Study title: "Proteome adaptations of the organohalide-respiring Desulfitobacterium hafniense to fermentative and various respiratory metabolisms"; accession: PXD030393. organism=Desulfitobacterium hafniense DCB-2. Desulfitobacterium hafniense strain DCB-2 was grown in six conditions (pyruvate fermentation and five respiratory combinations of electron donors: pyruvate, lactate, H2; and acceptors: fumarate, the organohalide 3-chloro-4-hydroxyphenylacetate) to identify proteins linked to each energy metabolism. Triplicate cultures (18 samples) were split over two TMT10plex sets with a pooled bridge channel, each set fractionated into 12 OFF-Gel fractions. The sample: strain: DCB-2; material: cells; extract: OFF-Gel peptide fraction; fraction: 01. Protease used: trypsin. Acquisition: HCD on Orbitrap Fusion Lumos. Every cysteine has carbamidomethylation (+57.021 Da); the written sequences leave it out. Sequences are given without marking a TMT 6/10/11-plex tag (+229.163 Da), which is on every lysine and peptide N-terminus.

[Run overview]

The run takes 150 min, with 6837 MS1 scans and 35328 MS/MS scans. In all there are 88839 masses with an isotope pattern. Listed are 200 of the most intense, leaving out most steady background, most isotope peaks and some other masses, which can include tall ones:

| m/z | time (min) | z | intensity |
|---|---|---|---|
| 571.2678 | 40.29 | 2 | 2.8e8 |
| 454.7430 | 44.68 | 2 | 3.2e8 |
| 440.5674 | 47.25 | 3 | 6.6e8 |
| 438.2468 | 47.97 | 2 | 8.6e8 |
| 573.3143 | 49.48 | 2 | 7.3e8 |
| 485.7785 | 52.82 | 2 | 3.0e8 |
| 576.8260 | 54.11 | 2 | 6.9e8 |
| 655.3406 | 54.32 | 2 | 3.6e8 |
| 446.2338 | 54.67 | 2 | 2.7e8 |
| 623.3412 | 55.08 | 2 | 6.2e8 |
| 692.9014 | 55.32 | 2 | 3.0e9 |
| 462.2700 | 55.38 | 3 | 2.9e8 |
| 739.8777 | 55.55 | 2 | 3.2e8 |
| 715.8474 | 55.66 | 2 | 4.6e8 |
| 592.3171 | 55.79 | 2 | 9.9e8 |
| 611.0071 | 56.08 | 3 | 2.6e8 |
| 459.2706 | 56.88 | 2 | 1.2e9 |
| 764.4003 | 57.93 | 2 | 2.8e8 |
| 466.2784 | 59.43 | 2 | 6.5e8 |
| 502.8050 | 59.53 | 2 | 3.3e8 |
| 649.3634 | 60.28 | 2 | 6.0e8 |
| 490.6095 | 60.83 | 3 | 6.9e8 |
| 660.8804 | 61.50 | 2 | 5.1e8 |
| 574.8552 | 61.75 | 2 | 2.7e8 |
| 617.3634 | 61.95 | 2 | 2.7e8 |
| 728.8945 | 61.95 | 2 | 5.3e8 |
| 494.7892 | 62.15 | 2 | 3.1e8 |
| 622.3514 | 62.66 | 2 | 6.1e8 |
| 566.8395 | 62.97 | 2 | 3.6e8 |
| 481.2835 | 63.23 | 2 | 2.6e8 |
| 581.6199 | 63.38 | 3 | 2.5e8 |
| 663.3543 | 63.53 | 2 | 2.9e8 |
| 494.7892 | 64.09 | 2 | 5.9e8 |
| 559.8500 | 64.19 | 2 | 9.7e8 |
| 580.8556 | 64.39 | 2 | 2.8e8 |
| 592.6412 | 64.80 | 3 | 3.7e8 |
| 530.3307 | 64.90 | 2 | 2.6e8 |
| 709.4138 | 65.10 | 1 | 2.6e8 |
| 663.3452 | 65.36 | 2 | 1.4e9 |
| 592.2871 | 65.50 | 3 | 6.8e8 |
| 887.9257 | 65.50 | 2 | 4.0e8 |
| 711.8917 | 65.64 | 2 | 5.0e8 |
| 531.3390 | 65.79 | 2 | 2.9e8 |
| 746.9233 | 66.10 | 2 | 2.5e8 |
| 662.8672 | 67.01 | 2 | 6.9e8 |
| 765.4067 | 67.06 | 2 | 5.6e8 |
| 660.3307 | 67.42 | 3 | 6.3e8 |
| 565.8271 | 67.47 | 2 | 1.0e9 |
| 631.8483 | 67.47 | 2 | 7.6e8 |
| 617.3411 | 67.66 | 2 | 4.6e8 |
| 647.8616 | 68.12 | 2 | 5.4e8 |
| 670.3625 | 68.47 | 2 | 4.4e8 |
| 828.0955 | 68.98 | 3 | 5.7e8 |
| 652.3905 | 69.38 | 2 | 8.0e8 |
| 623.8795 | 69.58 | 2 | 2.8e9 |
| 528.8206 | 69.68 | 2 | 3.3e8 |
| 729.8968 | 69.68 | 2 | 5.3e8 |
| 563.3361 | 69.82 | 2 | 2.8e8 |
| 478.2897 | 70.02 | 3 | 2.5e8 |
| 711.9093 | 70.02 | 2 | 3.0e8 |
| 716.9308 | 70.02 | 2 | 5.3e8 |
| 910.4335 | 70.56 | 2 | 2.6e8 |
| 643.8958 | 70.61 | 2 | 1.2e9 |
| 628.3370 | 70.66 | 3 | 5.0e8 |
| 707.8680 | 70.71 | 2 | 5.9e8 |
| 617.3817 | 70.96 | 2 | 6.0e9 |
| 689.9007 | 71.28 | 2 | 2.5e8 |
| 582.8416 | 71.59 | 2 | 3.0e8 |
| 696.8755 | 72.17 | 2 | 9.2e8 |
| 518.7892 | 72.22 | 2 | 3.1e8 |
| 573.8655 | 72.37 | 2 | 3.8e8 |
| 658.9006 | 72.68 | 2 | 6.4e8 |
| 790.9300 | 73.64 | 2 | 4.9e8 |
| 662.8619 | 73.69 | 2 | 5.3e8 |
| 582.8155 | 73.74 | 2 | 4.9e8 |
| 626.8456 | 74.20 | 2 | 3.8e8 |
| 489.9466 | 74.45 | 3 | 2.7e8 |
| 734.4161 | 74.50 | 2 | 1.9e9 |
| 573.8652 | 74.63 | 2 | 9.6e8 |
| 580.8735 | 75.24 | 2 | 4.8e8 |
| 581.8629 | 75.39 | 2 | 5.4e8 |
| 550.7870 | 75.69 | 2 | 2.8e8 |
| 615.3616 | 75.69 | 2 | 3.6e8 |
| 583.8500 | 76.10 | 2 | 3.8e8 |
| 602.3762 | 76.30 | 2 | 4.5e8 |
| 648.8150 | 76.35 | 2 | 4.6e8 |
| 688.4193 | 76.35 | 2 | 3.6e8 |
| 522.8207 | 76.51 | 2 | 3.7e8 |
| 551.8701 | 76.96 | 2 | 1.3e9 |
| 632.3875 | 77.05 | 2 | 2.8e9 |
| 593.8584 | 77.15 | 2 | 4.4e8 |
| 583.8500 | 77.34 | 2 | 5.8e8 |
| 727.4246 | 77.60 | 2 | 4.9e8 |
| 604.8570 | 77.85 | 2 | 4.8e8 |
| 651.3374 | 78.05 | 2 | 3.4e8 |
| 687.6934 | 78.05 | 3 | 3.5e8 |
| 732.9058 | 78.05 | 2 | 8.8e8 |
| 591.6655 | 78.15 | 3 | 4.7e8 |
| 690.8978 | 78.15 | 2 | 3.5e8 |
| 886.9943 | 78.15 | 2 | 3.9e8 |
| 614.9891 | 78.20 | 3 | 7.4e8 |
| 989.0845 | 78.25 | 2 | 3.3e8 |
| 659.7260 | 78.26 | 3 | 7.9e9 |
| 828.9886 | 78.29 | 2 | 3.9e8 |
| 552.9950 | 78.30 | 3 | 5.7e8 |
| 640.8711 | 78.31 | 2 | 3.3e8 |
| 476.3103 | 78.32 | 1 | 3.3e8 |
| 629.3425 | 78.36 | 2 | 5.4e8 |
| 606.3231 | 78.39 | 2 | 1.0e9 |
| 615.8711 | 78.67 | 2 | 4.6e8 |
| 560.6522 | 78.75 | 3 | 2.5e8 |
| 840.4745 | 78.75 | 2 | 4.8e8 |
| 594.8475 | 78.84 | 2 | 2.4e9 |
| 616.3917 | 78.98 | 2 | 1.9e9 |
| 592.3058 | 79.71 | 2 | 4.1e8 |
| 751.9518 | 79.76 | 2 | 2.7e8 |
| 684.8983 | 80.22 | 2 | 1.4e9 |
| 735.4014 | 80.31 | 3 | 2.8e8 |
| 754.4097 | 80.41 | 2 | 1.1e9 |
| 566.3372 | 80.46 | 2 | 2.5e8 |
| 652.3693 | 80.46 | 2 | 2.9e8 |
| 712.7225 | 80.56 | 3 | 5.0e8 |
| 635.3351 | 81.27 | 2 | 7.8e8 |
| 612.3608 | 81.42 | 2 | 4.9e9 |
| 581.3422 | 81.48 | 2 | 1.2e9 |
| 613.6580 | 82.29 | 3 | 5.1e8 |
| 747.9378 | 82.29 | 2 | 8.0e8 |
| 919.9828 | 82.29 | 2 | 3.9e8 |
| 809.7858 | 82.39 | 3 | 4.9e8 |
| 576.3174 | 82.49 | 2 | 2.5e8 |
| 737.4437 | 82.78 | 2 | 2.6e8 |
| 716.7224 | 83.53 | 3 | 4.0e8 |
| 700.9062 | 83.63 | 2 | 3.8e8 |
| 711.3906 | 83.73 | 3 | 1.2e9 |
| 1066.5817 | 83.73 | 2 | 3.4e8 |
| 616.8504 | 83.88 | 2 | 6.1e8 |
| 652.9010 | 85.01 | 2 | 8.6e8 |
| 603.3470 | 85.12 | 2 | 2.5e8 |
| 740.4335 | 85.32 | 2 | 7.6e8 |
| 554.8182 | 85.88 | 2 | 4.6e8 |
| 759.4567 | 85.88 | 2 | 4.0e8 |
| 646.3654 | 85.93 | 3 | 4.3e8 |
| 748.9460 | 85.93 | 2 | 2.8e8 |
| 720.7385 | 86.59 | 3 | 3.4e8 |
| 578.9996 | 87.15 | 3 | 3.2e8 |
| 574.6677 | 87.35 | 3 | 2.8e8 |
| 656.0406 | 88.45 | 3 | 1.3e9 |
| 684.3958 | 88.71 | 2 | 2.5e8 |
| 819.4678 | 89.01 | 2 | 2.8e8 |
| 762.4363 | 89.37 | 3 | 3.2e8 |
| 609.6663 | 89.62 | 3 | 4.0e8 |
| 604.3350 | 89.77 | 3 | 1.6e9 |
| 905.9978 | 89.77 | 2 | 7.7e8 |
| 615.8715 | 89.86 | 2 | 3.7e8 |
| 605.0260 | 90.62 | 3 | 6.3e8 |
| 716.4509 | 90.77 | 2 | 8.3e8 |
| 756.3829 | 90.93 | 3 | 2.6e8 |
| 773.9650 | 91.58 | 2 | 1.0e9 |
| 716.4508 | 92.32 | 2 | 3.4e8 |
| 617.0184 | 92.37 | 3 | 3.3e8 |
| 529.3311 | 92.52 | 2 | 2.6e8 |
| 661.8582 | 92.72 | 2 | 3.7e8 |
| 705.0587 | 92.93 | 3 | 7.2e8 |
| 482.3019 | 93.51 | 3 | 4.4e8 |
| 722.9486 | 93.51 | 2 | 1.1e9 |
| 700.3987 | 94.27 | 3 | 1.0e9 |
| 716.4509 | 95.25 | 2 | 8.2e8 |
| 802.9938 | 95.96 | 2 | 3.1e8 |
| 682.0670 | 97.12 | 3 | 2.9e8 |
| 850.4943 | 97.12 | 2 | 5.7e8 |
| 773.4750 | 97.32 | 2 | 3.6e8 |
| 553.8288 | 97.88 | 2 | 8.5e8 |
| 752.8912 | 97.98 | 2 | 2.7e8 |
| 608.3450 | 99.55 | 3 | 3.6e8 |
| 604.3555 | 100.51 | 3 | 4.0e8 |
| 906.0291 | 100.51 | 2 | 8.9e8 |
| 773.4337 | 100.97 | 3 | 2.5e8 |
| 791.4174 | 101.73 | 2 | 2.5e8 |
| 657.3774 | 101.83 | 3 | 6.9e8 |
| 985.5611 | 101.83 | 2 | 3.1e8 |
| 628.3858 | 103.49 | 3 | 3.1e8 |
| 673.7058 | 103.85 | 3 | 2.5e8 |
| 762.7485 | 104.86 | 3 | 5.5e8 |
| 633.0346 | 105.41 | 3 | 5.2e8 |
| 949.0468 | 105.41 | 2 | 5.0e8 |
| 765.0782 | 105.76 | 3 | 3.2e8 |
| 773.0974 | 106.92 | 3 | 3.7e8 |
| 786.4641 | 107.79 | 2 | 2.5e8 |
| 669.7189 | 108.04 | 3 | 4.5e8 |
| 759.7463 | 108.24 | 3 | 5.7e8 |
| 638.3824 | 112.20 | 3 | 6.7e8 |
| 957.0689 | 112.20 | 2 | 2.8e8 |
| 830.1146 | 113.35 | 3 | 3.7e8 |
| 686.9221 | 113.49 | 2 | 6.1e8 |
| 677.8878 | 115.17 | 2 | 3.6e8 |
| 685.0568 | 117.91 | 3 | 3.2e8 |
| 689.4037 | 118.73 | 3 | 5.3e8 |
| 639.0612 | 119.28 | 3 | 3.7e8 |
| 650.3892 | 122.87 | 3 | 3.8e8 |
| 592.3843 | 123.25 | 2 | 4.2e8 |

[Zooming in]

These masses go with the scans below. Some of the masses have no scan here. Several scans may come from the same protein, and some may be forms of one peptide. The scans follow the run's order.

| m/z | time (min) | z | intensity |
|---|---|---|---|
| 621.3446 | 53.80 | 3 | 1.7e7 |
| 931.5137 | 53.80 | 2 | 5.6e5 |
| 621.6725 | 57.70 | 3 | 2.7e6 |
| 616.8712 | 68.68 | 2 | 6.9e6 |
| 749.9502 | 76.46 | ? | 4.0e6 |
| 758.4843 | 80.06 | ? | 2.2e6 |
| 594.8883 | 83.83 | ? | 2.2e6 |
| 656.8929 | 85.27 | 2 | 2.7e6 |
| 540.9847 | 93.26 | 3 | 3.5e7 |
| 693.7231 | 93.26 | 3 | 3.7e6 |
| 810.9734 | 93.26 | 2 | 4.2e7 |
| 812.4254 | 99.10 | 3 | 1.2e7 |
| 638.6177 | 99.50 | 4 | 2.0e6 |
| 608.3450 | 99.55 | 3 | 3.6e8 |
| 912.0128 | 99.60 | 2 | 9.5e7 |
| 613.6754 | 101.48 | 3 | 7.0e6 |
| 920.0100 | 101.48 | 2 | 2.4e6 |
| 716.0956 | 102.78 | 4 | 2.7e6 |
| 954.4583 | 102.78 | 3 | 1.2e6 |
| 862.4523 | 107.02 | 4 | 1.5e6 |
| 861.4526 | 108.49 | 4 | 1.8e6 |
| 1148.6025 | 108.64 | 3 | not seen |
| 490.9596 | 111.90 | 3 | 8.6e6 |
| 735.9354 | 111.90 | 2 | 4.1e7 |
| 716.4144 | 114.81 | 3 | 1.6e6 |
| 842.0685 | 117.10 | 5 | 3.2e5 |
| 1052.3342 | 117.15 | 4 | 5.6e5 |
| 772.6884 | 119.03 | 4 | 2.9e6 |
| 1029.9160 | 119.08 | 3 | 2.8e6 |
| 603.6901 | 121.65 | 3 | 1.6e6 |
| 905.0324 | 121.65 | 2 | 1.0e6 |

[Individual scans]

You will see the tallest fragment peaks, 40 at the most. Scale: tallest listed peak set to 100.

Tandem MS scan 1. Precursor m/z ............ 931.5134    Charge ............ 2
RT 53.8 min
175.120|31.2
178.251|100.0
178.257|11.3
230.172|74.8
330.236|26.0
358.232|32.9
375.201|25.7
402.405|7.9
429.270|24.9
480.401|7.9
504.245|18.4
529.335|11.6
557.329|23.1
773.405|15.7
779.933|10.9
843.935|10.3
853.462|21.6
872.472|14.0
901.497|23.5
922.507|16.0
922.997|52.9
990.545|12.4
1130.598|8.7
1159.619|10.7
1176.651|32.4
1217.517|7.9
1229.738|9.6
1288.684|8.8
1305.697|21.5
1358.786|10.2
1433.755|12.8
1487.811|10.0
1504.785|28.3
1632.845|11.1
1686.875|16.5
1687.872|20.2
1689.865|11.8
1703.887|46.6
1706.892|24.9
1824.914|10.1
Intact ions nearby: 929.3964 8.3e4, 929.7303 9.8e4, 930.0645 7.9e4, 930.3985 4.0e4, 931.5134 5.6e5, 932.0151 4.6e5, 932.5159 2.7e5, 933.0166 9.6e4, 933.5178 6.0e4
Fragment ions: 175.12 (y1); 230.17 (whole tag); 330.24 (a1); 358.23 (b1); 375.20 (y3); 429.27 (b2); 504.25 (y4); 529.34 (a3); 557.33 (b3); 773.41 (b5); 779.93 (b10 2+); 872.47 (b6); 922.51 (precursor-H2O 2+); 923.00 (precursor-NH3 2+); 990.55 (y6); 1159.62 (y8-NH3); 1176.65 (y8); 1229.74 (b7); 1305.70 (y9); 1358.79 (b8); 1433.76 (y10); 1487.81 (b9); 1504.79 (y11)
Possible identities:
- QAQESVKEEAER: 99%
From: Small ribosomal subunit protein uS2 (rpsB, B8FRG5)

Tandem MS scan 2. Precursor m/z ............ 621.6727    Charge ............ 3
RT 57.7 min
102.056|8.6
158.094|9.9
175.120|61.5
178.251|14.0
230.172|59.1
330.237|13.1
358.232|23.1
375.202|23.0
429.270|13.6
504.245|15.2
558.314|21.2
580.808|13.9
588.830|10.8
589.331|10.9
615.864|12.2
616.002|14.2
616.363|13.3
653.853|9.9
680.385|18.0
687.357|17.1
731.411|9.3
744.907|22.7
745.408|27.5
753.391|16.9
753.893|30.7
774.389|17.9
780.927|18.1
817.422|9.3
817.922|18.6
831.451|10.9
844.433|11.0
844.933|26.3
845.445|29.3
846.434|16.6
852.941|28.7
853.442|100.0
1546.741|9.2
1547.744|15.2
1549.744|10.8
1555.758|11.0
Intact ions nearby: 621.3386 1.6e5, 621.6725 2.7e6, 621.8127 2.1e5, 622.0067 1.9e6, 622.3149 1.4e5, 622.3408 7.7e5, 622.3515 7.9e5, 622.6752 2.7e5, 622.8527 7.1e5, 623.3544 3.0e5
Relative to scan 1, this peptide measures about 0.98 Da heavier. Recurring here: scan 1's b1, b2, y1, y3 and y4. Shifted by that mass: scan 1's b3 to 558.31, b5 to 774.39.
Fragment ions: 102.06 (Imm-E); 158.09 (y1-NH3); 175.12 (y1); 230.17 (whole tag); 330.24 (a1); 358.23 (b1); 375.20 (y3); 429.27 (b2); 504.25 (y4); 558.31 (b3); 588.83 (y8 2+); 589.33 (y8 2+ 13C); 615.86 (b7 2+); 616.00 (precursor-NH3 3+); 616.36 (b7 2+ 13C); 680.39 (b8 2+); 687.36 (b4); 744.91 (b9 2+); 745.41 (b9 2+ 13C); 753.39 (y11 2+); 753.89 (y11 2+ 13C); 774.39 (b5)
Possible identities:
- QAQ(deam)ESVKEEAER: 99%
From: Small ribosomal subunit protein uS2 (rpsB, B8FRG5)

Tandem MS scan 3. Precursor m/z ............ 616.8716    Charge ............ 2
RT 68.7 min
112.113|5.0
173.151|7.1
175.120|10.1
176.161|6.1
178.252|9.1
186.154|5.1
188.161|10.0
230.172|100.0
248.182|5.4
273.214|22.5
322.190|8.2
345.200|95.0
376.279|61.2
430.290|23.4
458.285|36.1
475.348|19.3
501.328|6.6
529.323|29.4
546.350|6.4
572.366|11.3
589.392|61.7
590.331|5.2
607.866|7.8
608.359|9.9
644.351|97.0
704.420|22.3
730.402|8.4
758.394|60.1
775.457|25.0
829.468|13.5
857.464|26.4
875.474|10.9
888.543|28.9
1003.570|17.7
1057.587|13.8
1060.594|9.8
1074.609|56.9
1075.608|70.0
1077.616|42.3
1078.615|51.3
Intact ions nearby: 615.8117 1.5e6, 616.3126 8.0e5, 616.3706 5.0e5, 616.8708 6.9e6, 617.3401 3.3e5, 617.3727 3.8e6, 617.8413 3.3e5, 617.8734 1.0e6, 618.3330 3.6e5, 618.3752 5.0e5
Fragment ions: 230.17 (whole tag); 345.20 (b1); 376.28 (y1); 430.29 (a2); 458.29 (b2); 475.35 (y2); 501.33 (a3); 529.32 (b3); 572.37 (y3-NH3); 589.39 (y3); 607.87 (precursor-H2O 2+); 608.36 (precursor-NH3 2+); 644.35 (b4); 704.42 (y4); 730.40 (a5); 758.39 (b5); 775.46 (y5); 829.47 (a6); 857.46 (b6); 888.54 (y6)
Possible identities:
- DLADNVK: 99%
From: Cell divisionFtsK/SpoIIIE (Dhaf_3131, B8G093)

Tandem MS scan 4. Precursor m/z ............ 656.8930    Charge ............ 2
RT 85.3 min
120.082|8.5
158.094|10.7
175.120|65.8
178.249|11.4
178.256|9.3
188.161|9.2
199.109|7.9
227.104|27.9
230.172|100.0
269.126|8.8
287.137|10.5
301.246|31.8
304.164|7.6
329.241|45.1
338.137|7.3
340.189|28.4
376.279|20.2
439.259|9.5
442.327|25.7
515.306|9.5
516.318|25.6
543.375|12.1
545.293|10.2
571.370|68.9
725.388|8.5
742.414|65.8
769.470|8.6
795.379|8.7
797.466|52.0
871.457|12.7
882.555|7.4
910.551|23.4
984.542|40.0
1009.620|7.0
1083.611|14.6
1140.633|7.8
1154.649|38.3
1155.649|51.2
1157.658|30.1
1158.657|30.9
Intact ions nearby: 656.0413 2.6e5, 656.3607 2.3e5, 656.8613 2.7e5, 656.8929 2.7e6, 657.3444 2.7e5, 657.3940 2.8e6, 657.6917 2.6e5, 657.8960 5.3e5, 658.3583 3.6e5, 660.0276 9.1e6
Fragment ions: 158.09 (y1-NH3); 175.12 (y1); 199.11 (internal EP-CO); 227.10 (internal EP); 230.17 (whole tag); 287.14 (y2-NH3); 301.25 (a1); 304.16 (y2); 329.24 (b1); 340.19 (internal LEP); 439.26 (internal PELV); 442.33 (b2); 516.32 (y4); 543.38 (a3); 571.37 (b3); 725.39 (y6-NH3); 742.41 (y6); 769.47 (a5); 797.47 (b5); 871.46 (y7); 882.56 (a6); 910.55 (b6); 984.54 (y8); 1009.62 (b7)
Possible identities:
- VLEPELVER: 99%
From: Cell divisionFtsK/SpoIIIE (Dhaf_3131, B8G093)

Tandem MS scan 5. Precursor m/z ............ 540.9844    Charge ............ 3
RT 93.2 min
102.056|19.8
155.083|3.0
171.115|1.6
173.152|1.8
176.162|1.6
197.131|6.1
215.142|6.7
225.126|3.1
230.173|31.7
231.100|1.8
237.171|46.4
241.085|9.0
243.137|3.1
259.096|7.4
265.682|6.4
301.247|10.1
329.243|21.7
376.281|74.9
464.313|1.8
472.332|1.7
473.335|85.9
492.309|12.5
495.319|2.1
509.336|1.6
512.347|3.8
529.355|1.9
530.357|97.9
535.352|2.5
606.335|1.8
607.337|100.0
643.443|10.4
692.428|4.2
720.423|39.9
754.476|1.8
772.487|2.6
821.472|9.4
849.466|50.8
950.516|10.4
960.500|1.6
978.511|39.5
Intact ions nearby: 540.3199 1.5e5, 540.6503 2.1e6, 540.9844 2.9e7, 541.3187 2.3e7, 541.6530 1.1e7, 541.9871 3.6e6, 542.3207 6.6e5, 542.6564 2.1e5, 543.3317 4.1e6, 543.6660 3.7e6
Fragment ions: 102.06 (Imm-E); 155.08 (internal GP); 171.12 (internal IG); 215.14 (internal LE-CO); 225.13 (internal LE-H2O); 230.17 (whole tag); 231.10 (internal EE-CO); 237.17 (y2 2+); 241.09 (internal EE-H2O); 243.14 (internal LE); 259.10 (internal EE); 265.68 (y3 2+); 301.25 (a1); 329.24 (b1); 376.28 (y1); 464.31 (a2); 473.34 (y2); 492.31 (b2); 512.35 (y3-H2O); 530.36 (y3); 607.34 (b3); 643.44 (y4); 692.43 (a4); 720.42 (b4); 754.48 (y5-H2O); 772.49 (y5); 821.47 (a5); 849.47 (b5); 950.52 (a6); 960.50 (b6-H2O); 978.51 (b6)
Possible identities:
- VYDLEEIGPK: 99%
From: Saccharopine dehydrogenase (Dhaf_1555, B8FP80)

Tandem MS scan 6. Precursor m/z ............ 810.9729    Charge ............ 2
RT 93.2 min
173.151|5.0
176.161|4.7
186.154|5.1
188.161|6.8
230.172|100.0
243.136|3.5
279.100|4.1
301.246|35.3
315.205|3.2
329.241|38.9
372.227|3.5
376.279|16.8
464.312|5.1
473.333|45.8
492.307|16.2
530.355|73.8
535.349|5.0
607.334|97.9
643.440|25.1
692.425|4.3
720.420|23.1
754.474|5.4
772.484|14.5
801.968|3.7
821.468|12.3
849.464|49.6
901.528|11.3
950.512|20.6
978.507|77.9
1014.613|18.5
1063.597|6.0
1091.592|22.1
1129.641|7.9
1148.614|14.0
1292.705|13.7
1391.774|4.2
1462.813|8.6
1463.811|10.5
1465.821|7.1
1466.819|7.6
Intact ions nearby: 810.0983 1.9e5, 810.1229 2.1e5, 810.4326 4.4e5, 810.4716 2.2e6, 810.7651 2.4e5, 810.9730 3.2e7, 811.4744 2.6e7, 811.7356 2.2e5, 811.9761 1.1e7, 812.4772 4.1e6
The same neutral mass as scan 5, at another charge and at about the same time. Shared peaks include scan 5's b4, b5, b6, y1, y2, y3, y4 and y5.
Fragment ions: 230.17 (whole tag); 243.14 (internal LE); 279.10 (internal YD); 301.25 (a1); 329.24 (b1); 376.28 (y1); 464.31 (a2); 473.33 (y2); 492.31 (b2); 530.36 (y3); 607.33 (b3); 643.44 (y4); 692.43 (a4); 720.42 (b4); 754.47 (y5-H2O); 772.48 (y5); 801.97 (precursor-H2O 2+); 821.47 (a5); 849.46 (b5); 901.53 (y6); 950.51 (a6); 978.51 (b6); 1014.61 (y7); 1063.60 (a7); 1091.59 (b7); 1129.64 (y8); 1148.61 (b8); 1292.71 (y9)
Possible identities:
- VYDLEEIGPK: 99%
From: Saccharopine dehydrogenase (Dhaf_1555, B8FP80)

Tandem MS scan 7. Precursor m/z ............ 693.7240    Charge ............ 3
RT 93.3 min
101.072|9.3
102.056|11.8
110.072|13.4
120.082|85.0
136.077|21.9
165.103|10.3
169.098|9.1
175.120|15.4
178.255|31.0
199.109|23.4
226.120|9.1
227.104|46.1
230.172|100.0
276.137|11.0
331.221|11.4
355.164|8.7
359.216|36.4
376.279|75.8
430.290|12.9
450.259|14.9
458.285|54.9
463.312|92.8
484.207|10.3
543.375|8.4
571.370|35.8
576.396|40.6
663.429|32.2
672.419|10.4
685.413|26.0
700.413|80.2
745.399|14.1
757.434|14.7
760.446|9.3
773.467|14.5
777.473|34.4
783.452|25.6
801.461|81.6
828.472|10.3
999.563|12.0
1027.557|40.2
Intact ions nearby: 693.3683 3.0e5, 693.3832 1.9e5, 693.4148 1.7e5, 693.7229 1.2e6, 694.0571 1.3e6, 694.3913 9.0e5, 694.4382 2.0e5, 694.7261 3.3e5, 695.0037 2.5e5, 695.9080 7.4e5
Fragment ions: 101.07 (Imm-Q); 102.06 (Imm-E); 120.08 (Imm-F); 199.11 (internal TP); 227.10 (internal PE); 230.17 (whole tag); 276.14 (internal FQ); 331.22 (a1); 359.22 (b1); 376.28 (y1); 430.29 (a2); 458.29 (b2); 463.31 (y2); 543.38 (a3); 571.37 (b3); 576.40 (y3); 663.43 (y4); 672.42 (a4); 700.41 (b4); 760.45 (y5-NH3); 773.47 (a5); 777.47 (y5); 783.45 (b5-H2O); 801.46 (b5); 999.56 (a7); 1027.56 (b7)
Possible identities:
- EVLETPEFQNSLSK: 99%
From: Cell divisionFtsK/SpoIIIE (Dhaf_3131, B8G093)

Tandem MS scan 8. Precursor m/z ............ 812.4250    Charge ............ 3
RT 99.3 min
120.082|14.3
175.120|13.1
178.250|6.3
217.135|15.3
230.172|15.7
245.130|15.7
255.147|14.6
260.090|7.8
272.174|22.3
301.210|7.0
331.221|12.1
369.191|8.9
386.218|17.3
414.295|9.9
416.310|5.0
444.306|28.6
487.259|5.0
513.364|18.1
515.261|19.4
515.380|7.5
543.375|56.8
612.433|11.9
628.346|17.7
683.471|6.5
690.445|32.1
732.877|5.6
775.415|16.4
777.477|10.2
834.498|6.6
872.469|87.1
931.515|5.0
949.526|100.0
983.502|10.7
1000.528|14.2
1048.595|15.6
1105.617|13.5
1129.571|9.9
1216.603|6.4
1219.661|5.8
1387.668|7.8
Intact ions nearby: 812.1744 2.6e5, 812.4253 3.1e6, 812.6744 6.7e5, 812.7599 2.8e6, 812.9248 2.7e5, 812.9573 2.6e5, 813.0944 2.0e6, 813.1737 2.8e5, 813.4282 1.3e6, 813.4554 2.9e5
Fragment ions: 120.08 (Imm-F); 175.12 (y1); 217.14 (internal PF-CO); 230.17 (whole tag); 245.13 (internal PF); 255.15 (y2-NH3); 260.09 (internal SGD); 272.17 (y2); 331.22 (b1); 369.19 (y3-NH3); 386.22 (y3); 416.31 (a2); 444.31 (b2); 487.26 (internal PFIE); 515.26 (y4); 515.38 (a3); 543.38 (b3); 628.35 (y5); 690.45 (b4); 775.42 (y6); 777.48 (b5); 834.50 (b6); 872.47 (y7); 931.52 (b7-H2O); 949.53 (b7); 983.50 (y8-NH3); 1000.53 (y8); 1048.60 (b8); 1105.62 (b9); 1129.57 (y9); 1216.60 (y10); 1219.66 (b10); 1387.67 (y12)
Possible identities:
- TLVFSGDVGNSEQPFIENPR: 99%
From: Beta-lactamase domain protein (Dhaf_2788, B8FX93)

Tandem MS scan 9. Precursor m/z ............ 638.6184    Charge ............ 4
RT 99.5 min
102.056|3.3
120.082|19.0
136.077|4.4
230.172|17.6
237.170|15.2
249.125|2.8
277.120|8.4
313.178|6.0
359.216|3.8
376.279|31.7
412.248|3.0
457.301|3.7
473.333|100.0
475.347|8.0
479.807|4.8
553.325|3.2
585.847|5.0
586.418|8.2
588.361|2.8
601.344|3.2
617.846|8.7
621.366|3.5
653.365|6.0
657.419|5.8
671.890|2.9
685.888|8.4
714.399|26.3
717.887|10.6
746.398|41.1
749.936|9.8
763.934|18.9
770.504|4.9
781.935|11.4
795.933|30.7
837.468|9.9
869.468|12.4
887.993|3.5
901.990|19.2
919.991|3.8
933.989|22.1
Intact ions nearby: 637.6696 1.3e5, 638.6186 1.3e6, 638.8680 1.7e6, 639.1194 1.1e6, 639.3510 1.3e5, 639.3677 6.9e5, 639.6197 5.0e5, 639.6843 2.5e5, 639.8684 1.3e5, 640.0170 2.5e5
Fragment ions: 102.06 (Imm-E); 120.08 (Imm-F); 230.17 (whole tag); 237.17 (y2 2+); 249.13 (internal FE-CO); 277.12 (internal FE); 359.22 (b1); 376.28 (y1); 473.33 (y2); 479.81 (b4 2+); 553.33 (b5 2+); 586.42 (y3); 601.34 (b3); 617.85 (b6 2+); 653.37 (b7 2+); 717.89 (b8 2+); 746.40 (b9 2+); 795.93 (b10 2+); 869.47 (b11 2+); 933.99 (b12 2+)
Possible identities:
- ELEKM(ox)EAEGVFEVLPK: 99%
From: Small ribosomal subunit protein uS2 (rpsB, B8FRG5)

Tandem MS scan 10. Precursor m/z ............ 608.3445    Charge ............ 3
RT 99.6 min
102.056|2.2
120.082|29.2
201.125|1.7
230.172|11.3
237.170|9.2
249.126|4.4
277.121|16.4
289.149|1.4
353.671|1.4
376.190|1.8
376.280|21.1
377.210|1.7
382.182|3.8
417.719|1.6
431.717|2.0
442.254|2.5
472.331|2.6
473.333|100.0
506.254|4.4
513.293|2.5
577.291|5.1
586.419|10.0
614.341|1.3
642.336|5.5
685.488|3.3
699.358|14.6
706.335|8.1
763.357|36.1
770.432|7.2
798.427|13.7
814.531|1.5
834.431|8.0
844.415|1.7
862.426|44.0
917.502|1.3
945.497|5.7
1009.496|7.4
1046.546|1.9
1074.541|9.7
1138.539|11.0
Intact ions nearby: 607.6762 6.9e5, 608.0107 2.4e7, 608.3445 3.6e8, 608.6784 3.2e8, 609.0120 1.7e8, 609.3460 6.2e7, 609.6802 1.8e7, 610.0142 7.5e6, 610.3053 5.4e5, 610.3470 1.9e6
Against scan 9, the neutral mass is about 728.43 Da lighter. The peaks in common include that scan's y1, y2, y2 2+ and y3.
Fragment ions: 102.06 (Imm-E); 120.08 (Imm-F); 230.17 (whole tag); 237.17 (y2 2+); 249.13 (internal FE-CO); 277.12 (internal FE); 376.19 (internal VFE); 376.28 (y1); 377.21 (b1); 442.25 (b2-CH4SO); 473.33 (y2); 506.25 (b2); 513.29 (b3-CH4SO); 577.29 (b3); 586.42 (y3); 642.34 (b4-CH4SO); 685.49 (y4); 699.36 (b5-CH4SO); 706.34 (b4); 763.36 (b5); 798.43 (b6-CH4SO); 814.53 (y5); 834.43 (a6); 844.42 (b6-H2O); 862.43 (b6); 945.50 (b7-CH4SO); 1009.50 (b7); 1074.54 (b8-CH4SO); 1138.54 (b8)
Possible identities:
- M(ox)EAEGVFEVLPK: 99%
From: Small ribosomal subunit protein uS2 (rpsB, B8FRG5)

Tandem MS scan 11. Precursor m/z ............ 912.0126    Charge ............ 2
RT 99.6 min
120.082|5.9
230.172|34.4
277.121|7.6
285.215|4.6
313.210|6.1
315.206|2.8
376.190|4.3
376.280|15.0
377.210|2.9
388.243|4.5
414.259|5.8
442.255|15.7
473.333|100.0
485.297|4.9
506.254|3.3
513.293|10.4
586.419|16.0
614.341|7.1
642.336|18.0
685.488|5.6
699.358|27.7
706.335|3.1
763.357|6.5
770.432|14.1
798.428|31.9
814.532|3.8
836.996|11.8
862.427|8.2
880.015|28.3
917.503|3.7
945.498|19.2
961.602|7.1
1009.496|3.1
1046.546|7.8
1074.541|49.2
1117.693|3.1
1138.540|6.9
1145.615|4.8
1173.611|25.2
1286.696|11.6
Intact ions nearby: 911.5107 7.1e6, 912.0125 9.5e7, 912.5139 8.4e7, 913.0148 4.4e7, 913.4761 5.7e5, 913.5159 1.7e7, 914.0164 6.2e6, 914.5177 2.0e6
The same neutral mass as scan 10, at another charge and at about the same time. Recurring here: that scan's b6, b7, b8, y1, y2, y3, y4 and y5.
Fragment ions: 120.08 (Imm-F); 230.17 (whole tag); 376.19 (internal VFE); 376.28 (y1); 377.21 (b1); 442.26 (b2-CH4SO); 473.33 (y2); 506.25 (b2); 513.29 (b3-CH4SO); 586.42 (y3); 642.34 (b4-CH4SO); 685.49 (y4); 699.36 (b5-CH4SO); 706.34 (b4); 763.36 (b5); 798.43 (b6-CH4SO); 814.53 (y5); 862.43 (b6); 880.02 (precursor-CH4SO 2+); 945.50 (b7-CH4SO); 961.60 (y6); 1009.50 (b7); 1074.54 (b8-CH4SO); 1117.69 (y8); 1138.54 (b8); 1173.61 (b9-CH4SO); 1286.70 (b10-CH4SO)
Possible identities:
- M(ox)EAEGVFEVLPK: 99%
From: Small ribosomal subunit protein uS2 (rpsB, B8FRG5)

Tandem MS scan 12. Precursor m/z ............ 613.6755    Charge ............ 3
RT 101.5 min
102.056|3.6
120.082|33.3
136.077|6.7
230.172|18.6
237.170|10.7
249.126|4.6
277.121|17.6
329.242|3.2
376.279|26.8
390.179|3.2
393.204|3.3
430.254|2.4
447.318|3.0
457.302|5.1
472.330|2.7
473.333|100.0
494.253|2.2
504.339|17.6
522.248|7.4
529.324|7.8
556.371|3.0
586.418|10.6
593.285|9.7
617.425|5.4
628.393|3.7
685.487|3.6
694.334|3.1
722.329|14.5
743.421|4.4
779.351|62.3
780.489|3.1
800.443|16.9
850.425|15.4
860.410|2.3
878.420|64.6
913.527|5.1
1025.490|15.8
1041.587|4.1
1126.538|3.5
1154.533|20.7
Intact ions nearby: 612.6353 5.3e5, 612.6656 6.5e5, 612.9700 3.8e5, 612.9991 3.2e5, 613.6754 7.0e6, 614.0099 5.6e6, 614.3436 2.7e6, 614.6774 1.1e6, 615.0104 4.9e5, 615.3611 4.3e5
Relative to scan 10, the neutral mass is about 15.99 Da heavier. Recurring here: that scan's y1, y2, y2 2+, y3 and y4. Moved by the same mass: scan 10's b1 to 393.20, b2 to 522.25, b3 to 593.29, b4 to 722.33, b5 to 779.35.
Fragment ions: 102.06 (Imm-E); 120.08 (Imm-F); 230.17 (whole tag); 237.17 (y2 2+); 249.13 (internal FE-CO); 277.12 (internal FE); 376.28 (y1); 393.20 (b1); 473.33 (y2); 494.25 (a2); 522.25 (b2); 586.42 (y3); 593.29 (b3); 685.49 (y4); 694.33 (a4); 722.33 (b4); 779.35 (b5); 850.43 (a6); 860.41 (b6-H2O); 878.42 (b6); 1025.49 (b7); 1126.54 (a8); 1154.53 (b8)
Possible identities:
- M(diox)EAEGVFEVLPK: 90%
From: Small ribosomal subunit protein uS2 (rpsB, B8FRG5)

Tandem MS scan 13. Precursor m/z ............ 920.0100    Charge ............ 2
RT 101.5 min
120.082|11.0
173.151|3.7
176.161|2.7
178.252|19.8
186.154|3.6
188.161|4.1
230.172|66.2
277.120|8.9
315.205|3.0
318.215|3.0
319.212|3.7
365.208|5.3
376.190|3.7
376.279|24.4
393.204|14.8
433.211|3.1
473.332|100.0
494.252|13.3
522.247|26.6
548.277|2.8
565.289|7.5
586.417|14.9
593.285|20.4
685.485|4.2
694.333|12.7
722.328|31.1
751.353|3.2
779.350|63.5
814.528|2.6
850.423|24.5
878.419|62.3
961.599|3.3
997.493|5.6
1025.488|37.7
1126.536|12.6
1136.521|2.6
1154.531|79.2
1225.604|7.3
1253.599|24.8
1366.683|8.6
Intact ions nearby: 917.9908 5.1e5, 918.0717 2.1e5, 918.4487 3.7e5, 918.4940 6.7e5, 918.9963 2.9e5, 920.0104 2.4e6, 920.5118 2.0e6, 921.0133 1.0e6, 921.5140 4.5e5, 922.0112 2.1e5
The same neutral mass as scan 12, in a different charge state and at about the same time. Recurring here: that scan's b5, b6, b7, b8, y1, y2, y3 and y4.
Fragment ions: 120.08 (Imm-F); 230.17 (whole tag); 277.12 (internal FE); 365.21 (a1); 376.19 (internal VFE); 376.28 (y1); 393.20 (b1); 433.21 (internal EGVF); 473.33 (y2); 494.25 (a2); 522.25 (b2); 565.29 (a3); 586.42 (y3); 593.29 (b3); 685.49 (y4); 694.33 (a4); 722.33 (b4); 751.35 (a5); 779.35 (b5); 814.53 (y5); 850.42 (a6); 878.42 (b6); 961.60 (y6); 997.49 (a7); 1025.49 (b7); 1126.54 (a8); 1136.52 (b8-H2O); 1154.53 (b8); 1225.60 (a9); 1253.60 (b9); 1366.68 (b10)
Possible identities:
- M(diox)EAEGVFEVLPK: 90%
From: Small ribosomal subunit protein uS2 (rpsB, B8FRG5)

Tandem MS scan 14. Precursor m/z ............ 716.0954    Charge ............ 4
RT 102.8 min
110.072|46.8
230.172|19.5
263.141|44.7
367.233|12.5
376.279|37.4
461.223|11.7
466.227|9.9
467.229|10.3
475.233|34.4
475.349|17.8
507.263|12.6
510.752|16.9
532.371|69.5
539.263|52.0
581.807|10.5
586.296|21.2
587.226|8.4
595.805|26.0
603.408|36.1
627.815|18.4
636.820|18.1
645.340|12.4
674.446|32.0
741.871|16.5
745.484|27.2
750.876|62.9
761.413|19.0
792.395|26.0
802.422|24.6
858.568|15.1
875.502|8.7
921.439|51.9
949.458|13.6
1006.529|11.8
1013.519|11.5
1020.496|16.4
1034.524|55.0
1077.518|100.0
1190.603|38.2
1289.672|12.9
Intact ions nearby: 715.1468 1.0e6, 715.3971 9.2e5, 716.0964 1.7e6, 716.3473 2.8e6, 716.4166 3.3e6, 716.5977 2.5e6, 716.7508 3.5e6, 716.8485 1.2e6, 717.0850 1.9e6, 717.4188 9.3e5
Fragment ions: 110.07 (Imm-H); 230.17 (whole tag); 263.14 (y2); 367.23 (b1); 461.22 (b5 2+); 467.23 (internal HTID); 586.30 (b7 2+); 627.82 (b8-H2O 2+); 636.82 (b8 2+); 741.87 (b10-H2O 2+); 750.88 (b10 2+); 792.40 (b4); 921.44 (b5); 1006.53 (a6); 1034.52 (b6)
Possible identities:
- HYFDEIHTIDIVDANGGDHGYPF: 90%
From: Saccharopine dehydrogenase (Dhaf_1555, B8FP80)

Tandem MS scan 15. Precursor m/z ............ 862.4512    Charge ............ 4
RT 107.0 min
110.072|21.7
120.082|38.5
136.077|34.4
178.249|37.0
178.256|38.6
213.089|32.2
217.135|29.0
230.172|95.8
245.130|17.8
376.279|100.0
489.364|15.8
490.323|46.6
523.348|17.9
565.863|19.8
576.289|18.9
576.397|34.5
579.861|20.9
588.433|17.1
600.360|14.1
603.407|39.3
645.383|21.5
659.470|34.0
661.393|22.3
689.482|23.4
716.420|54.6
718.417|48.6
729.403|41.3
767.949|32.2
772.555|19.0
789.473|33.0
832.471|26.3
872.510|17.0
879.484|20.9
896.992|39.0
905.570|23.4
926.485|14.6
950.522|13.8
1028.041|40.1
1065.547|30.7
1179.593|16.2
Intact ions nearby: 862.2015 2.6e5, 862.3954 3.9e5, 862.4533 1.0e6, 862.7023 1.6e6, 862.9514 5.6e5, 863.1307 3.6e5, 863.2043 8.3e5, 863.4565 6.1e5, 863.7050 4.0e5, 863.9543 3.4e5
Fragment ions: 120.08 (Imm-F); 136.08 (Imm-Y); 213.09 (internal DP); 217.14 (internal PF-CO); 230.17 (whole tag); 245.13 (internal PF); 376.28 (y1); 490.32 (y2); 579.86 (b6 2+); 603.41 (y3); 661.39 (b7 2+); 718.42 (b8 2+); 767.95 (b9 2+); 789.47 (y5); 832.47 (b10 2+); 872.51 (y6-CH4SO); 896.99 (b11 2+); 905.57 (b3); 1028.04 (b13 2+)
Possible identities:
- W(kyn)QKPGVYNVEEFDPDPFM(ox)ADLNK: 70%
- W(kyn)QKPGVYNVEEFDP(ox)DPFMADLNK: 10%
- W(kyn)QKPGVYNVEEFDPDP(ox)FMADLNK: 10%
The peaks do not settle the modification site.
From: Saccharopine dehydrogenase (Dhaf_1555, B8FP80)

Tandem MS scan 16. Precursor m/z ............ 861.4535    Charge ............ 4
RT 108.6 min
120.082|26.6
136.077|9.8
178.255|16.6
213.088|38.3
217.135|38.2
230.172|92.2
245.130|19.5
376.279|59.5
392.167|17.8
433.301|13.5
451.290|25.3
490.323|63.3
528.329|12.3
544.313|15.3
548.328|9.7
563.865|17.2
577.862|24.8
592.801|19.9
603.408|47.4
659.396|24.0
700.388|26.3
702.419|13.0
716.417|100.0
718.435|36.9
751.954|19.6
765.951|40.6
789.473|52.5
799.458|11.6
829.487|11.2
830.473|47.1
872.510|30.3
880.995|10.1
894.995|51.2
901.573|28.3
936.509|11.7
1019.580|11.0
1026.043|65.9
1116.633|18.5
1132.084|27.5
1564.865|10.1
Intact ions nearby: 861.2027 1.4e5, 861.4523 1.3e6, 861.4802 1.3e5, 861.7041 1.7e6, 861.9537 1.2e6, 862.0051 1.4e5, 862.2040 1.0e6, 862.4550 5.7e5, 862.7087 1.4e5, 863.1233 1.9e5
Fragment ions: 120.08 (Imm-F); 136.08 (Imm-Y); 213.09 (internal DP); 217.14 (internal PF-CO); 230.17 (whole tag); 245.13 (internal PF); 376.28 (y1); 392.17 (internal PFM(ox)); 451.29 (b3 2+); 490.32 (y2); 528.33 (b5 2+); 544.31 (b2); 577.86 (b6 2+); 603.41 (y3); 659.40 (b7 2+); 716.42 (b8 2+); 718.44 (y4); 765.95 (b9 2+); 789.47 (y5); 830.47 (b10 2+); 872.51 (y6-CH4SO); 895.00 (b11 2+); 901.57 (b3); 936.51 (y6); 1019.58 (y7-CH4SO); 1026.04 (b13 2+); 1116.63 (y8-CH4SO); 1132.08 (b15 2+)
Possible identities:
- WQKPGVYNVEEFDPDPFM(ox)ADLNK: 99%
From: Saccharopine dehydrogenase (Dhaf_1555, B8FP80)

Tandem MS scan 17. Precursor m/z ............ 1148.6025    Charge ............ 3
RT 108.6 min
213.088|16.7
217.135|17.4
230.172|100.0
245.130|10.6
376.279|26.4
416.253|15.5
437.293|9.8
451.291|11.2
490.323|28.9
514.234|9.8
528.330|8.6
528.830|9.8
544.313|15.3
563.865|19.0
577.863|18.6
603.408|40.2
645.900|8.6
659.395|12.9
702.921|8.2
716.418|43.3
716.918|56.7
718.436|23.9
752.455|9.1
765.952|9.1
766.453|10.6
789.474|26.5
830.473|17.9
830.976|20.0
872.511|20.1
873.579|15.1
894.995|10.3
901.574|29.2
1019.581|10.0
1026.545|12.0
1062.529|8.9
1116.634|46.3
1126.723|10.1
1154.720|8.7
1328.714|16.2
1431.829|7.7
Fragment ions: 213.09 (internal DP); 217.14 (internal PF-CO); 230.17 (whole tag); 245.13 (internal PF); 376.28 (y1); 416.25 (b1); 451.29 (b3 2+); 490.32 (y2); 528.33 (b5 2+); 528.83 (b5 2+ 13C); 544.31 (b2); 577.86 (b6 2+); 603.41 (y3); 659.40 (b7 2+); 716.42 (b8 2+); 716.92 (b8 2+ 13C); 718.44 (y4); 765.95 (b9 2+); 766.45 (b9 2+ 13C); 789.47 (y5); 830.47 (b10 2+); 830.98 (b10 2+ 13C); 872.51 (y6-CH4SO); 873.58 (a3); 895.00 (b11 2+); 901.57 (b3); 1019.58 (y7-CH4SO); 1116.63 (y8-CH4SO); 1126.72 (a6); 1154.72 (b6); 1328.71 (y10-CH4SO); 1431.83 (b8)
Possible identities:
- WQKPGVYNVEEFDPDPFM(ox)ADLNK via the M+1 peak: 65%
- WQKPGVYNVEEFDP(ox)DPFMADLNK via the M+1 peak: 15%
- WQKPGVYNVEEFDPDP(ox)FMADLNK via the M+1 peak: 15%
The peaks do not settle the modification site.
From: Saccharopine dehydrogenase (Dhaf_1555, B8FP80)

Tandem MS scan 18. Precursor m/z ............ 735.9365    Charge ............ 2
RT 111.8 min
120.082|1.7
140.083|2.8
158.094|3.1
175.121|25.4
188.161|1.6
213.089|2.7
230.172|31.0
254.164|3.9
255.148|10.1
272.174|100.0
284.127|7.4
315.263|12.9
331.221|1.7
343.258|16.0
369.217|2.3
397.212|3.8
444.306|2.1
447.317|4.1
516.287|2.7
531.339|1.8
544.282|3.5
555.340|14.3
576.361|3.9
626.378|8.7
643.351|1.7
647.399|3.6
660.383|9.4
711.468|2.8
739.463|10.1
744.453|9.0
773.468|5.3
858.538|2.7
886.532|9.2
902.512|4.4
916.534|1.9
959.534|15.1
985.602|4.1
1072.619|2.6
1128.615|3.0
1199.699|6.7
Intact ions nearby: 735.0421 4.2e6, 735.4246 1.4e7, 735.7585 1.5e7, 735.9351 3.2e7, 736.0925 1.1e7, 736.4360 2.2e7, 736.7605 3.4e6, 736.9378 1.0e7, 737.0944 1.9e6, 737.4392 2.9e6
Fragment ions: 120.08 (Imm-F); 158.09 (y1-NH3); 175.12 (y1); 213.09 (internal PD); 230.17 (whole tag); 254.16 (y2-H2O); 255.15 (y2-NH3); 272.17 (y2); 284.13 (internal PDA); 315.26 (a1); 343.26 (b1); 397.21 (internal PDAL); 516.29 (y9 2+); 544.28 (internal PDALF); 555.34 (b3); 626.38 (b4); 643.35 (internal PDALFV); 711.47 (a5); 739.46 (b5); 858.54 (a6); 886.53 (b6); 916.53 (y8); 985.60 (b7); 1128.62 (y10); 1199.70 (b9)
Possible identities:
- LPDALFVVDPR: 99%
From: Small ribosomal subunit protein uS2 (rpsB, B8FRG5)

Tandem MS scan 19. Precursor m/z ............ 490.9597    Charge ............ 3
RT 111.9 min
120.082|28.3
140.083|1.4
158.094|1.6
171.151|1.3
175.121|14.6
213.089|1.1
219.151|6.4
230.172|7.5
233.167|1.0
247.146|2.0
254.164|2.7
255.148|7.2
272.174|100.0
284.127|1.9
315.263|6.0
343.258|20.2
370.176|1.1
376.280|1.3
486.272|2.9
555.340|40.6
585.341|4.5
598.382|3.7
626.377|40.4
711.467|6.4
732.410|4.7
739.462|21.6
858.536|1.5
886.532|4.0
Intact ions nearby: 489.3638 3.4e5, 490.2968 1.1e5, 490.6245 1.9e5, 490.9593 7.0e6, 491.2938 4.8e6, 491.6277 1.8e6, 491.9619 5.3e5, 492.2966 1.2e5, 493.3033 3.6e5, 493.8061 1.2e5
The same neutral mass as scan 18, at another charge and at about the same time. Shared peaks include scan 18's b1, b3, b4, b5, b6, y1 and y2.
Fragment ions: 120.08 (Imm-F); 158.09 (y1-NH3); 175.12 (y1); 213.09 (internal PD); 219.15 (internal FV-CO); 230.17 (whole tag); 247.15 (internal FV); 254.16 (y2-H2O); 255.15 (y2-NH3); 272.17 (y2); 284.13 (internal PDA); 315.26 (a1); 343.26 (b1); 370.18 (y3-NH3); 486.27 (y4); 555.34 (b3); 585.34 (y5); 598.38 (a4); 626.38 (b4); 711.47 (a5); 732.41 (y6); 739.46 (b5); 858.54 (a6); 886.53 (b6)
Possible identities:
- LPDALFVVDPR: 99%
From: Small ribosomal subunit protein uS2 (rpsB, B8FRG5)

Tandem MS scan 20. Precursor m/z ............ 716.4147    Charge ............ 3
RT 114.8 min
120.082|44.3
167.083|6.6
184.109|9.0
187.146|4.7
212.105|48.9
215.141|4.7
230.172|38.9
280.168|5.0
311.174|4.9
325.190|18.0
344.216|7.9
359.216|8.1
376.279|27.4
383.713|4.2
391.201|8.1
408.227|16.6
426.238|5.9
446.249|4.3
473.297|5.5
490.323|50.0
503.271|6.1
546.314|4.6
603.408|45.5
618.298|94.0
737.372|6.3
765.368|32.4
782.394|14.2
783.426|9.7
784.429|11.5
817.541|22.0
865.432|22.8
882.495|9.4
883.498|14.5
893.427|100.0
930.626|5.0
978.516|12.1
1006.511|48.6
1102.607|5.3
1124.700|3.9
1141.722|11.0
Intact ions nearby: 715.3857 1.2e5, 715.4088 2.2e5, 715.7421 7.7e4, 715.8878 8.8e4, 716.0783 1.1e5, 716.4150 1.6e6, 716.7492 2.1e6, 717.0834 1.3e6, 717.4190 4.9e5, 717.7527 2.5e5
Fragment ions: 120.08 (Imm-F); 184.11 (internal PN-CO); 187.15 (internal LT-CO); 212.11 (internal PN); 215.14 (internal LT); 230.17 (whole tag); 325.19 (internal LPN); 359.22 (b1); 376.28 (y1); 426.24 (internal PNLT); 446.25 (b2); 473.30 (y2-NH3); 490.32 (y2); 503.27 (b3); 603.41 (y3); 618.30 (b4); 737.37 (a5); 765.37 (b5); 817.54 (y5); 865.43 (a6); 893.43 (b6); 930.63 (y6); 978.52 (a7); 1006.51 (b7); 1124.70 (y8-NH3); 1141.72 (y8)
Possible identities:
- ESGDFQLPNLTLLNK: 99%
From: Cell divisionFtsK/SpoIIIE (Dhaf_3131, B8G093)

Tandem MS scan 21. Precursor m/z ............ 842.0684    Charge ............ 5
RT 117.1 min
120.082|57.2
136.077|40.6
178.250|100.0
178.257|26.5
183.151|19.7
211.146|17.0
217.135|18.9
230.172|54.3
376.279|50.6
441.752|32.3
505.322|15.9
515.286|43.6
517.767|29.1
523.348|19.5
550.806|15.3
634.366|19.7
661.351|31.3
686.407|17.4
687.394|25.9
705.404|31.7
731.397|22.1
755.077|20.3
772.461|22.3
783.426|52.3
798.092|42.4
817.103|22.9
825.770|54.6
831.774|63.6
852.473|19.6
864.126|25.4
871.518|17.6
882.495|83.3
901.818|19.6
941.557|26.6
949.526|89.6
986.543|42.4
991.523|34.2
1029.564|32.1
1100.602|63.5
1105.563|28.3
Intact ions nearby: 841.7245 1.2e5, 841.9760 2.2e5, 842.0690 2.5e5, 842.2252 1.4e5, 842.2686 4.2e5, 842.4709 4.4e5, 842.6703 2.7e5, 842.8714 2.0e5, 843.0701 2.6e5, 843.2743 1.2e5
Fragment ions: 120.08 (Imm-F); 183.15 (internal PL-CO); 211.15 (internal PL); 230.17 (whole tag); 376.28 (y1); 505.32 (y2); 634.37 (y3); 661.35 (b14 3+); 687.39 (b4); 705.40 (y4); 731.40 (b16 3+); 755.08 (b17 3+); 798.09 (b18 3+); 831.77 (b19 3+); 852.47 (y5); 864.13 (b20 3+); 871.52 (b6); 901.82 (b21 3+); 949.53 (y6); 986.54 (b7); 991.52 (b14 2+)
Possible identities:
- TLQDLADHGGEEEKPLAETPIIQTVLPFAEEK: 99%
From: Cell divisionFtsK/SpoIIIE (Dhaf_3131, B8G093)

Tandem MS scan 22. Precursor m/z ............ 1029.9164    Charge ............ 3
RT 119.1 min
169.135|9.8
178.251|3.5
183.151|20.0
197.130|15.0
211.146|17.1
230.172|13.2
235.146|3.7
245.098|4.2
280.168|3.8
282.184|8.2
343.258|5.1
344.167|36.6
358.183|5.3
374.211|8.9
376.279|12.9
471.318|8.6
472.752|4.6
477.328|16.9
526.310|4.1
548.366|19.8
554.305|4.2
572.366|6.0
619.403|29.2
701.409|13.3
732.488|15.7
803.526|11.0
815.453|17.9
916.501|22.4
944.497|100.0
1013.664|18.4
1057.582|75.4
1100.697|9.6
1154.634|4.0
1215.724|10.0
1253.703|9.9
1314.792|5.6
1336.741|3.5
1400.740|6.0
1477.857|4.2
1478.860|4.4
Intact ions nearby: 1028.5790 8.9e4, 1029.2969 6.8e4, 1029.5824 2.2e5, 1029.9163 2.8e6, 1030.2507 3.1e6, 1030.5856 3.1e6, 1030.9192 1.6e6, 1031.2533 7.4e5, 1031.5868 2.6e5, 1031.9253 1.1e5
Fragment ions: 169.14 (internal PV-CO); 183.15 (internal IP-CO); 197.13 (internal PV); 211.15 (internal IP); 230.17 (whole tag); 245.10 (internal M(ox)P); 282.18 (internal PLA); 343.26 (b1); 344.17 (internal PVM(ox)); 358.18 (internal M(ox)PI); 374.21 (internal PIY); 376.28 (y1); 471.32 (b2); 477.33 (y2); 548.37 (y3); 554.31 (internal PVM(ox)PI); 572.37 (b3); 619.40 (y4); 701.41 (b4); 732.49 (y5); 803.53 (y6); 815.45 (b5); 916.50 (a6); 944.50 (b6); 1013.66 (y8); 1057.58 (b7); 1100.70 (y9); 1154.63 (b8); 1215.72 (y10); 1253.70 (b9); 1314.79 (y11); 1336.74 (b10-CH4SO); 1400.74 (b10); 1477.86 (y12); 1478.86 (y12 13C)
Possible identities:
- LQTENEIPVM(ox)PIYVDSPLAIAATK: 99%
From: Beta-lactamase domain protein (Dhaf_2788, B8FX93)

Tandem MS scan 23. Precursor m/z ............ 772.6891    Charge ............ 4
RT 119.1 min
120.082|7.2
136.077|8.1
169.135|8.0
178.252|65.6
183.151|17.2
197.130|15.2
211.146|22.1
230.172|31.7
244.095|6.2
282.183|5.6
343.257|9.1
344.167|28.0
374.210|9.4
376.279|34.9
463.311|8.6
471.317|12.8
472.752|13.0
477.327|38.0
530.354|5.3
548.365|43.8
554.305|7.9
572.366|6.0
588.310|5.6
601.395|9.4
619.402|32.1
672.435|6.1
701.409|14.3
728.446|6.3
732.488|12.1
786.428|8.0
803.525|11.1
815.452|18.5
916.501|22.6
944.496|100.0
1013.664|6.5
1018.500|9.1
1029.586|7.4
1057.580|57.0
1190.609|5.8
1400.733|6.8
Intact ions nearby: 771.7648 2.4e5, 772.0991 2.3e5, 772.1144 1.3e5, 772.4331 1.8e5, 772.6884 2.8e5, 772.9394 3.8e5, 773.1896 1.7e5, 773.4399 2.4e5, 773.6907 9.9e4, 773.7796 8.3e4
Same neutral mass as scan 22, at another charge and at about the same time. Recurring here: that scan's b10, y1, y2, y3, y4, y5, y6 and y8.
Fragment ions: 136.08 (Imm-Y); 169.14 (internal PV-CO); 183.15 (internal IP-CO); 197.13 (internal PV); 211.15 (internal IP); 230.17 (whole tag); 244.10 (internal EN); 282.18 (internal PLA); 343.26 (b1); 344.17 (internal PVM(ox)); 374.21 (internal PIY); 376.28 (y1); 471.32 (b2); 477.33 (y2); 530.35 (y3-H2O); 548.37 (y3); 554.31 (internal PVM(ox)PI); 572.37 (b3); 588.31 (internal PIYVD); 601.40 (y4-H2O); 619.40 (y4); 701.41 (b4); 732.49 (y5); 803.53 (y6); 815.45 (b5); 916.50 (a6); 944.50 (b6); 1013.66 (y8); 1029.59 (a7); 1057.58 (b7); 1400.73 (b10)
Possible identities:
- LQTENEIPVM(ox)PIYVDSPLAIAATK: 99%
From: Beta-lactamase domain protein (Dhaf_2788, B8FX93)

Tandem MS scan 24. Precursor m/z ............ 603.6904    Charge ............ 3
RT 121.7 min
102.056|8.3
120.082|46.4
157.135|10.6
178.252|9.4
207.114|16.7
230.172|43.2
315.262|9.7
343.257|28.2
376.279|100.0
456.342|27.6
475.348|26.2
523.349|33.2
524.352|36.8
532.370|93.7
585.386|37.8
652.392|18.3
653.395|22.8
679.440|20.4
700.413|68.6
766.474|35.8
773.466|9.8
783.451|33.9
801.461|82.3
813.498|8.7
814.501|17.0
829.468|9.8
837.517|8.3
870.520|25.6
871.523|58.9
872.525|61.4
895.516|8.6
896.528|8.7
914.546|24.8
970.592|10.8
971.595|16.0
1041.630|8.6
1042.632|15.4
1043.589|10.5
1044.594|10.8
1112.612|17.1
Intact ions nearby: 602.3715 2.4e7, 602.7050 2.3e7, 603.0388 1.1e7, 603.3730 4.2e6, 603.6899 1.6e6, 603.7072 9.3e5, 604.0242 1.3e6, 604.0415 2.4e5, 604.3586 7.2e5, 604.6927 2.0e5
Fragment ions: 102.06 (Imm-E); 120.08 (Imm-F); 230.17 (whole tag); 315.26 (a1); 343.26 (b1); 376.28 (y1); 456.34 (b2); 475.35 (y2); 532.37 (y3); 585.39 (b3); 679.44 (y4); 700.41 (b4); 766.47 (y5); 773.47 (a5); 783.45 (b5-H2O); 801.46 (b5); 895.52 (y6); 914.55 (b6); 1043.59 (b7); 1044.59 (b7 13C); 1112.61 (b8-H2O)
Possible identities:
- ILEDTLESFGVK: 99%
From: Cell divisionFtsK/SpoIIIE (Dhaf_3131, B8G093)

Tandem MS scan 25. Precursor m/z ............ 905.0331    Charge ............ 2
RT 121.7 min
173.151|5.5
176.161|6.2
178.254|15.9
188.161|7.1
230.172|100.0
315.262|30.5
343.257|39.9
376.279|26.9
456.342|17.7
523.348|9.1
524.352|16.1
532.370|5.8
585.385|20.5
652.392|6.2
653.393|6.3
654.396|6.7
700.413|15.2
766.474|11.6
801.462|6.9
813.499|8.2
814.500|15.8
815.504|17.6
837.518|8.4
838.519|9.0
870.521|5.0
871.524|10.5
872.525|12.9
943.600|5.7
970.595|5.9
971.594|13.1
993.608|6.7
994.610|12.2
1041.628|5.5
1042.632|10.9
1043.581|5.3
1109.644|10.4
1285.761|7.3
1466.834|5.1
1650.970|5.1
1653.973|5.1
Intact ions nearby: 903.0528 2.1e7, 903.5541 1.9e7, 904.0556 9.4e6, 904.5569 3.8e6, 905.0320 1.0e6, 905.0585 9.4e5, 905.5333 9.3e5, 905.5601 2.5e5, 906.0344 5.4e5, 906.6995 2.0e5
Same neutral mass as scan 24, in a different charge state and at about the same time. Shared peaks include scan 24's b2, b3, b4, b5, b7, y1, y3 and y5.
Fragment ions: 230.17 (whole tag); 315.26 (a1); 343.26 (b1); 376.28 (y1); 456.34 (b2); 532.37 (y3); 585.39 (b3); 700.41 (b4); 766.47 (y5); 801.46 (b5); 1043.58 (b7); 1109.64 (y8)
Possible identities:
- ILEDTLESFGVK: 99%
From: Cell divisionFtsK/SpoIIIE (Dhaf_3131, B8G093)

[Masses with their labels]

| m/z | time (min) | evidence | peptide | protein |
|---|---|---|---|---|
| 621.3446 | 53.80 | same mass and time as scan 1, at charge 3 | QAQESVKEEAER | rpsB |
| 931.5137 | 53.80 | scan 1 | QAQESVKEEAER | rpsB |
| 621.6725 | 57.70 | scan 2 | QAQ(deam)ESVKEEAER | rpsB |
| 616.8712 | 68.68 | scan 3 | DLADNVK | Cell divisionFtsK/SpoIIIE (B8G093) |
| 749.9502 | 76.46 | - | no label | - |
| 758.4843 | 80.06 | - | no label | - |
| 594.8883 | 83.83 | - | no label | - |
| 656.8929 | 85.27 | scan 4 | VLEPELVER | Cell divisionFtsK/SpoIIIE (B8G093) |
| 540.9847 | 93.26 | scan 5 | VYDLEEIGPK | Saccharopine dehydrogenase (B8FP80) |
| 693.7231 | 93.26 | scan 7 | EVLETPEFQNSLSK | Cell divisionFtsK/SpoIIIE (B8G093) |
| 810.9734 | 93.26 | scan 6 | VYDLEEIGPK | Saccharopine dehydrogenase (B8FP80) |
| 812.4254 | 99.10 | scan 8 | TLVFSGDVGNSEQPFIENPR | Beta-lactamase domain protein (B8FX93) |
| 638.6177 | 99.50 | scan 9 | ELEKM(ox)EAEGVFEVLPK | rpsB |
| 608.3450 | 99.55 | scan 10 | M(ox)EAEGVFEVLPK | rpsB |
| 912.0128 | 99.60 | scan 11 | M(ox)EAEGVFEVLPK | rpsB |
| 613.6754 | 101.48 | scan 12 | M(diox)EAEGVFEVLPK | rpsB |
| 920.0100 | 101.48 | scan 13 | M(diox)EAEGVFEVLPK | rpsB |
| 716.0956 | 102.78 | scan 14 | HYFDEIHTIDIVDANGGDHGYPF | Saccharopine dehydrogenase (B8FP80) |
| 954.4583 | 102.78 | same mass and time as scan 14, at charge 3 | HYFDEIHTIDIVDANGGDHGYPF | Saccharopine dehydrogenase (B8FP80) |
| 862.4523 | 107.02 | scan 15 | W(kyn)QKPGVYNVEEFDPDPFM(ox)ADLNK (site uncertain) | Saccharopine dehydrogenase (B8FP80) |
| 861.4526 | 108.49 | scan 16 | WQKPGVYNVEEFDPDPFM(ox)ADLNK | Saccharopine dehydrogenase (B8FP80) |
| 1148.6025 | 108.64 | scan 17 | WQKPGVYNVEEFDPDPFM(ox)ADLNK via the M+1 peak (site uncertain) | Saccharopine dehydrogenase (B8FP80) |
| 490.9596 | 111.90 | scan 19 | LPDALFVVDPR | rpsB |
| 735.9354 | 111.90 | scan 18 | LPDALFVVDPR | rpsB |
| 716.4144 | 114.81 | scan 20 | ESGDFQLPNLTLLNK | Cell divisionFtsK/SpoIIIE (B8G093) |
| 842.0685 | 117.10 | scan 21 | TLQDLADHGGEEEKPLAETPIIQTVLPFAEEK | Cell divisionFtsK/SpoIIIE (B8G093) |
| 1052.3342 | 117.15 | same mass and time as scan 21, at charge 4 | TLQDLADHGGEEEKPLAETPIIQTVLPFAEEK | Cell divisionFtsK/SpoIIIE (B8G093) |
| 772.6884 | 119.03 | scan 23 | LQTENEIPVM(ox)PIYVDSPLAIAATK | Beta-lactamase domain protein (B8FX93) |
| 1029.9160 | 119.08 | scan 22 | LQTENEIPVM(ox)PIYVDSPLAIAATK | Beta-lactamase domain protein (B8FX93) |
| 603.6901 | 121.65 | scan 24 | ILEDTLESFGVK | Cell divisionFtsK/SpoIIIE (B8G093) |
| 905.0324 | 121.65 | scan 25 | ILEDTLESFGVK | Cell divisionFtsK/SpoIIIE (B8G093) |

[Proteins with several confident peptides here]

- Scans 1, 2, 9, 10, 11, 12, 13, 18 and 19: 4 peptides of Small ribosomal subunit protein uS2 (rpsB, B8FRG5). These scans cover residues 75-86, 116-131 and 157-167 of its 244 residues.
- Scans 3, 4, 7, 20, 21, 24 and 25: 6 peptides of Cell divisionFtsK/SpoIIIE (Dhaf_3131, B8G093). These scans cover residues 230-238, 244-275, 297-311, 323-341 and 413-426 of its 779 residues.
- Scans 5, 6, 14, 15, 16 and 17: 3 peptides of Saccharopine dehydrogenase (Dhaf_1555, B8FP80). These scans cover residues 156-178, 214-223 and 362-384 of its 401 residues.
- Scans 8, 22 and 23: 2 peptides of Beta-lactamase domain protein (Dhaf_2788, B8FX93). These scans cover residues 181-200 and 263-286 of its 570 residues.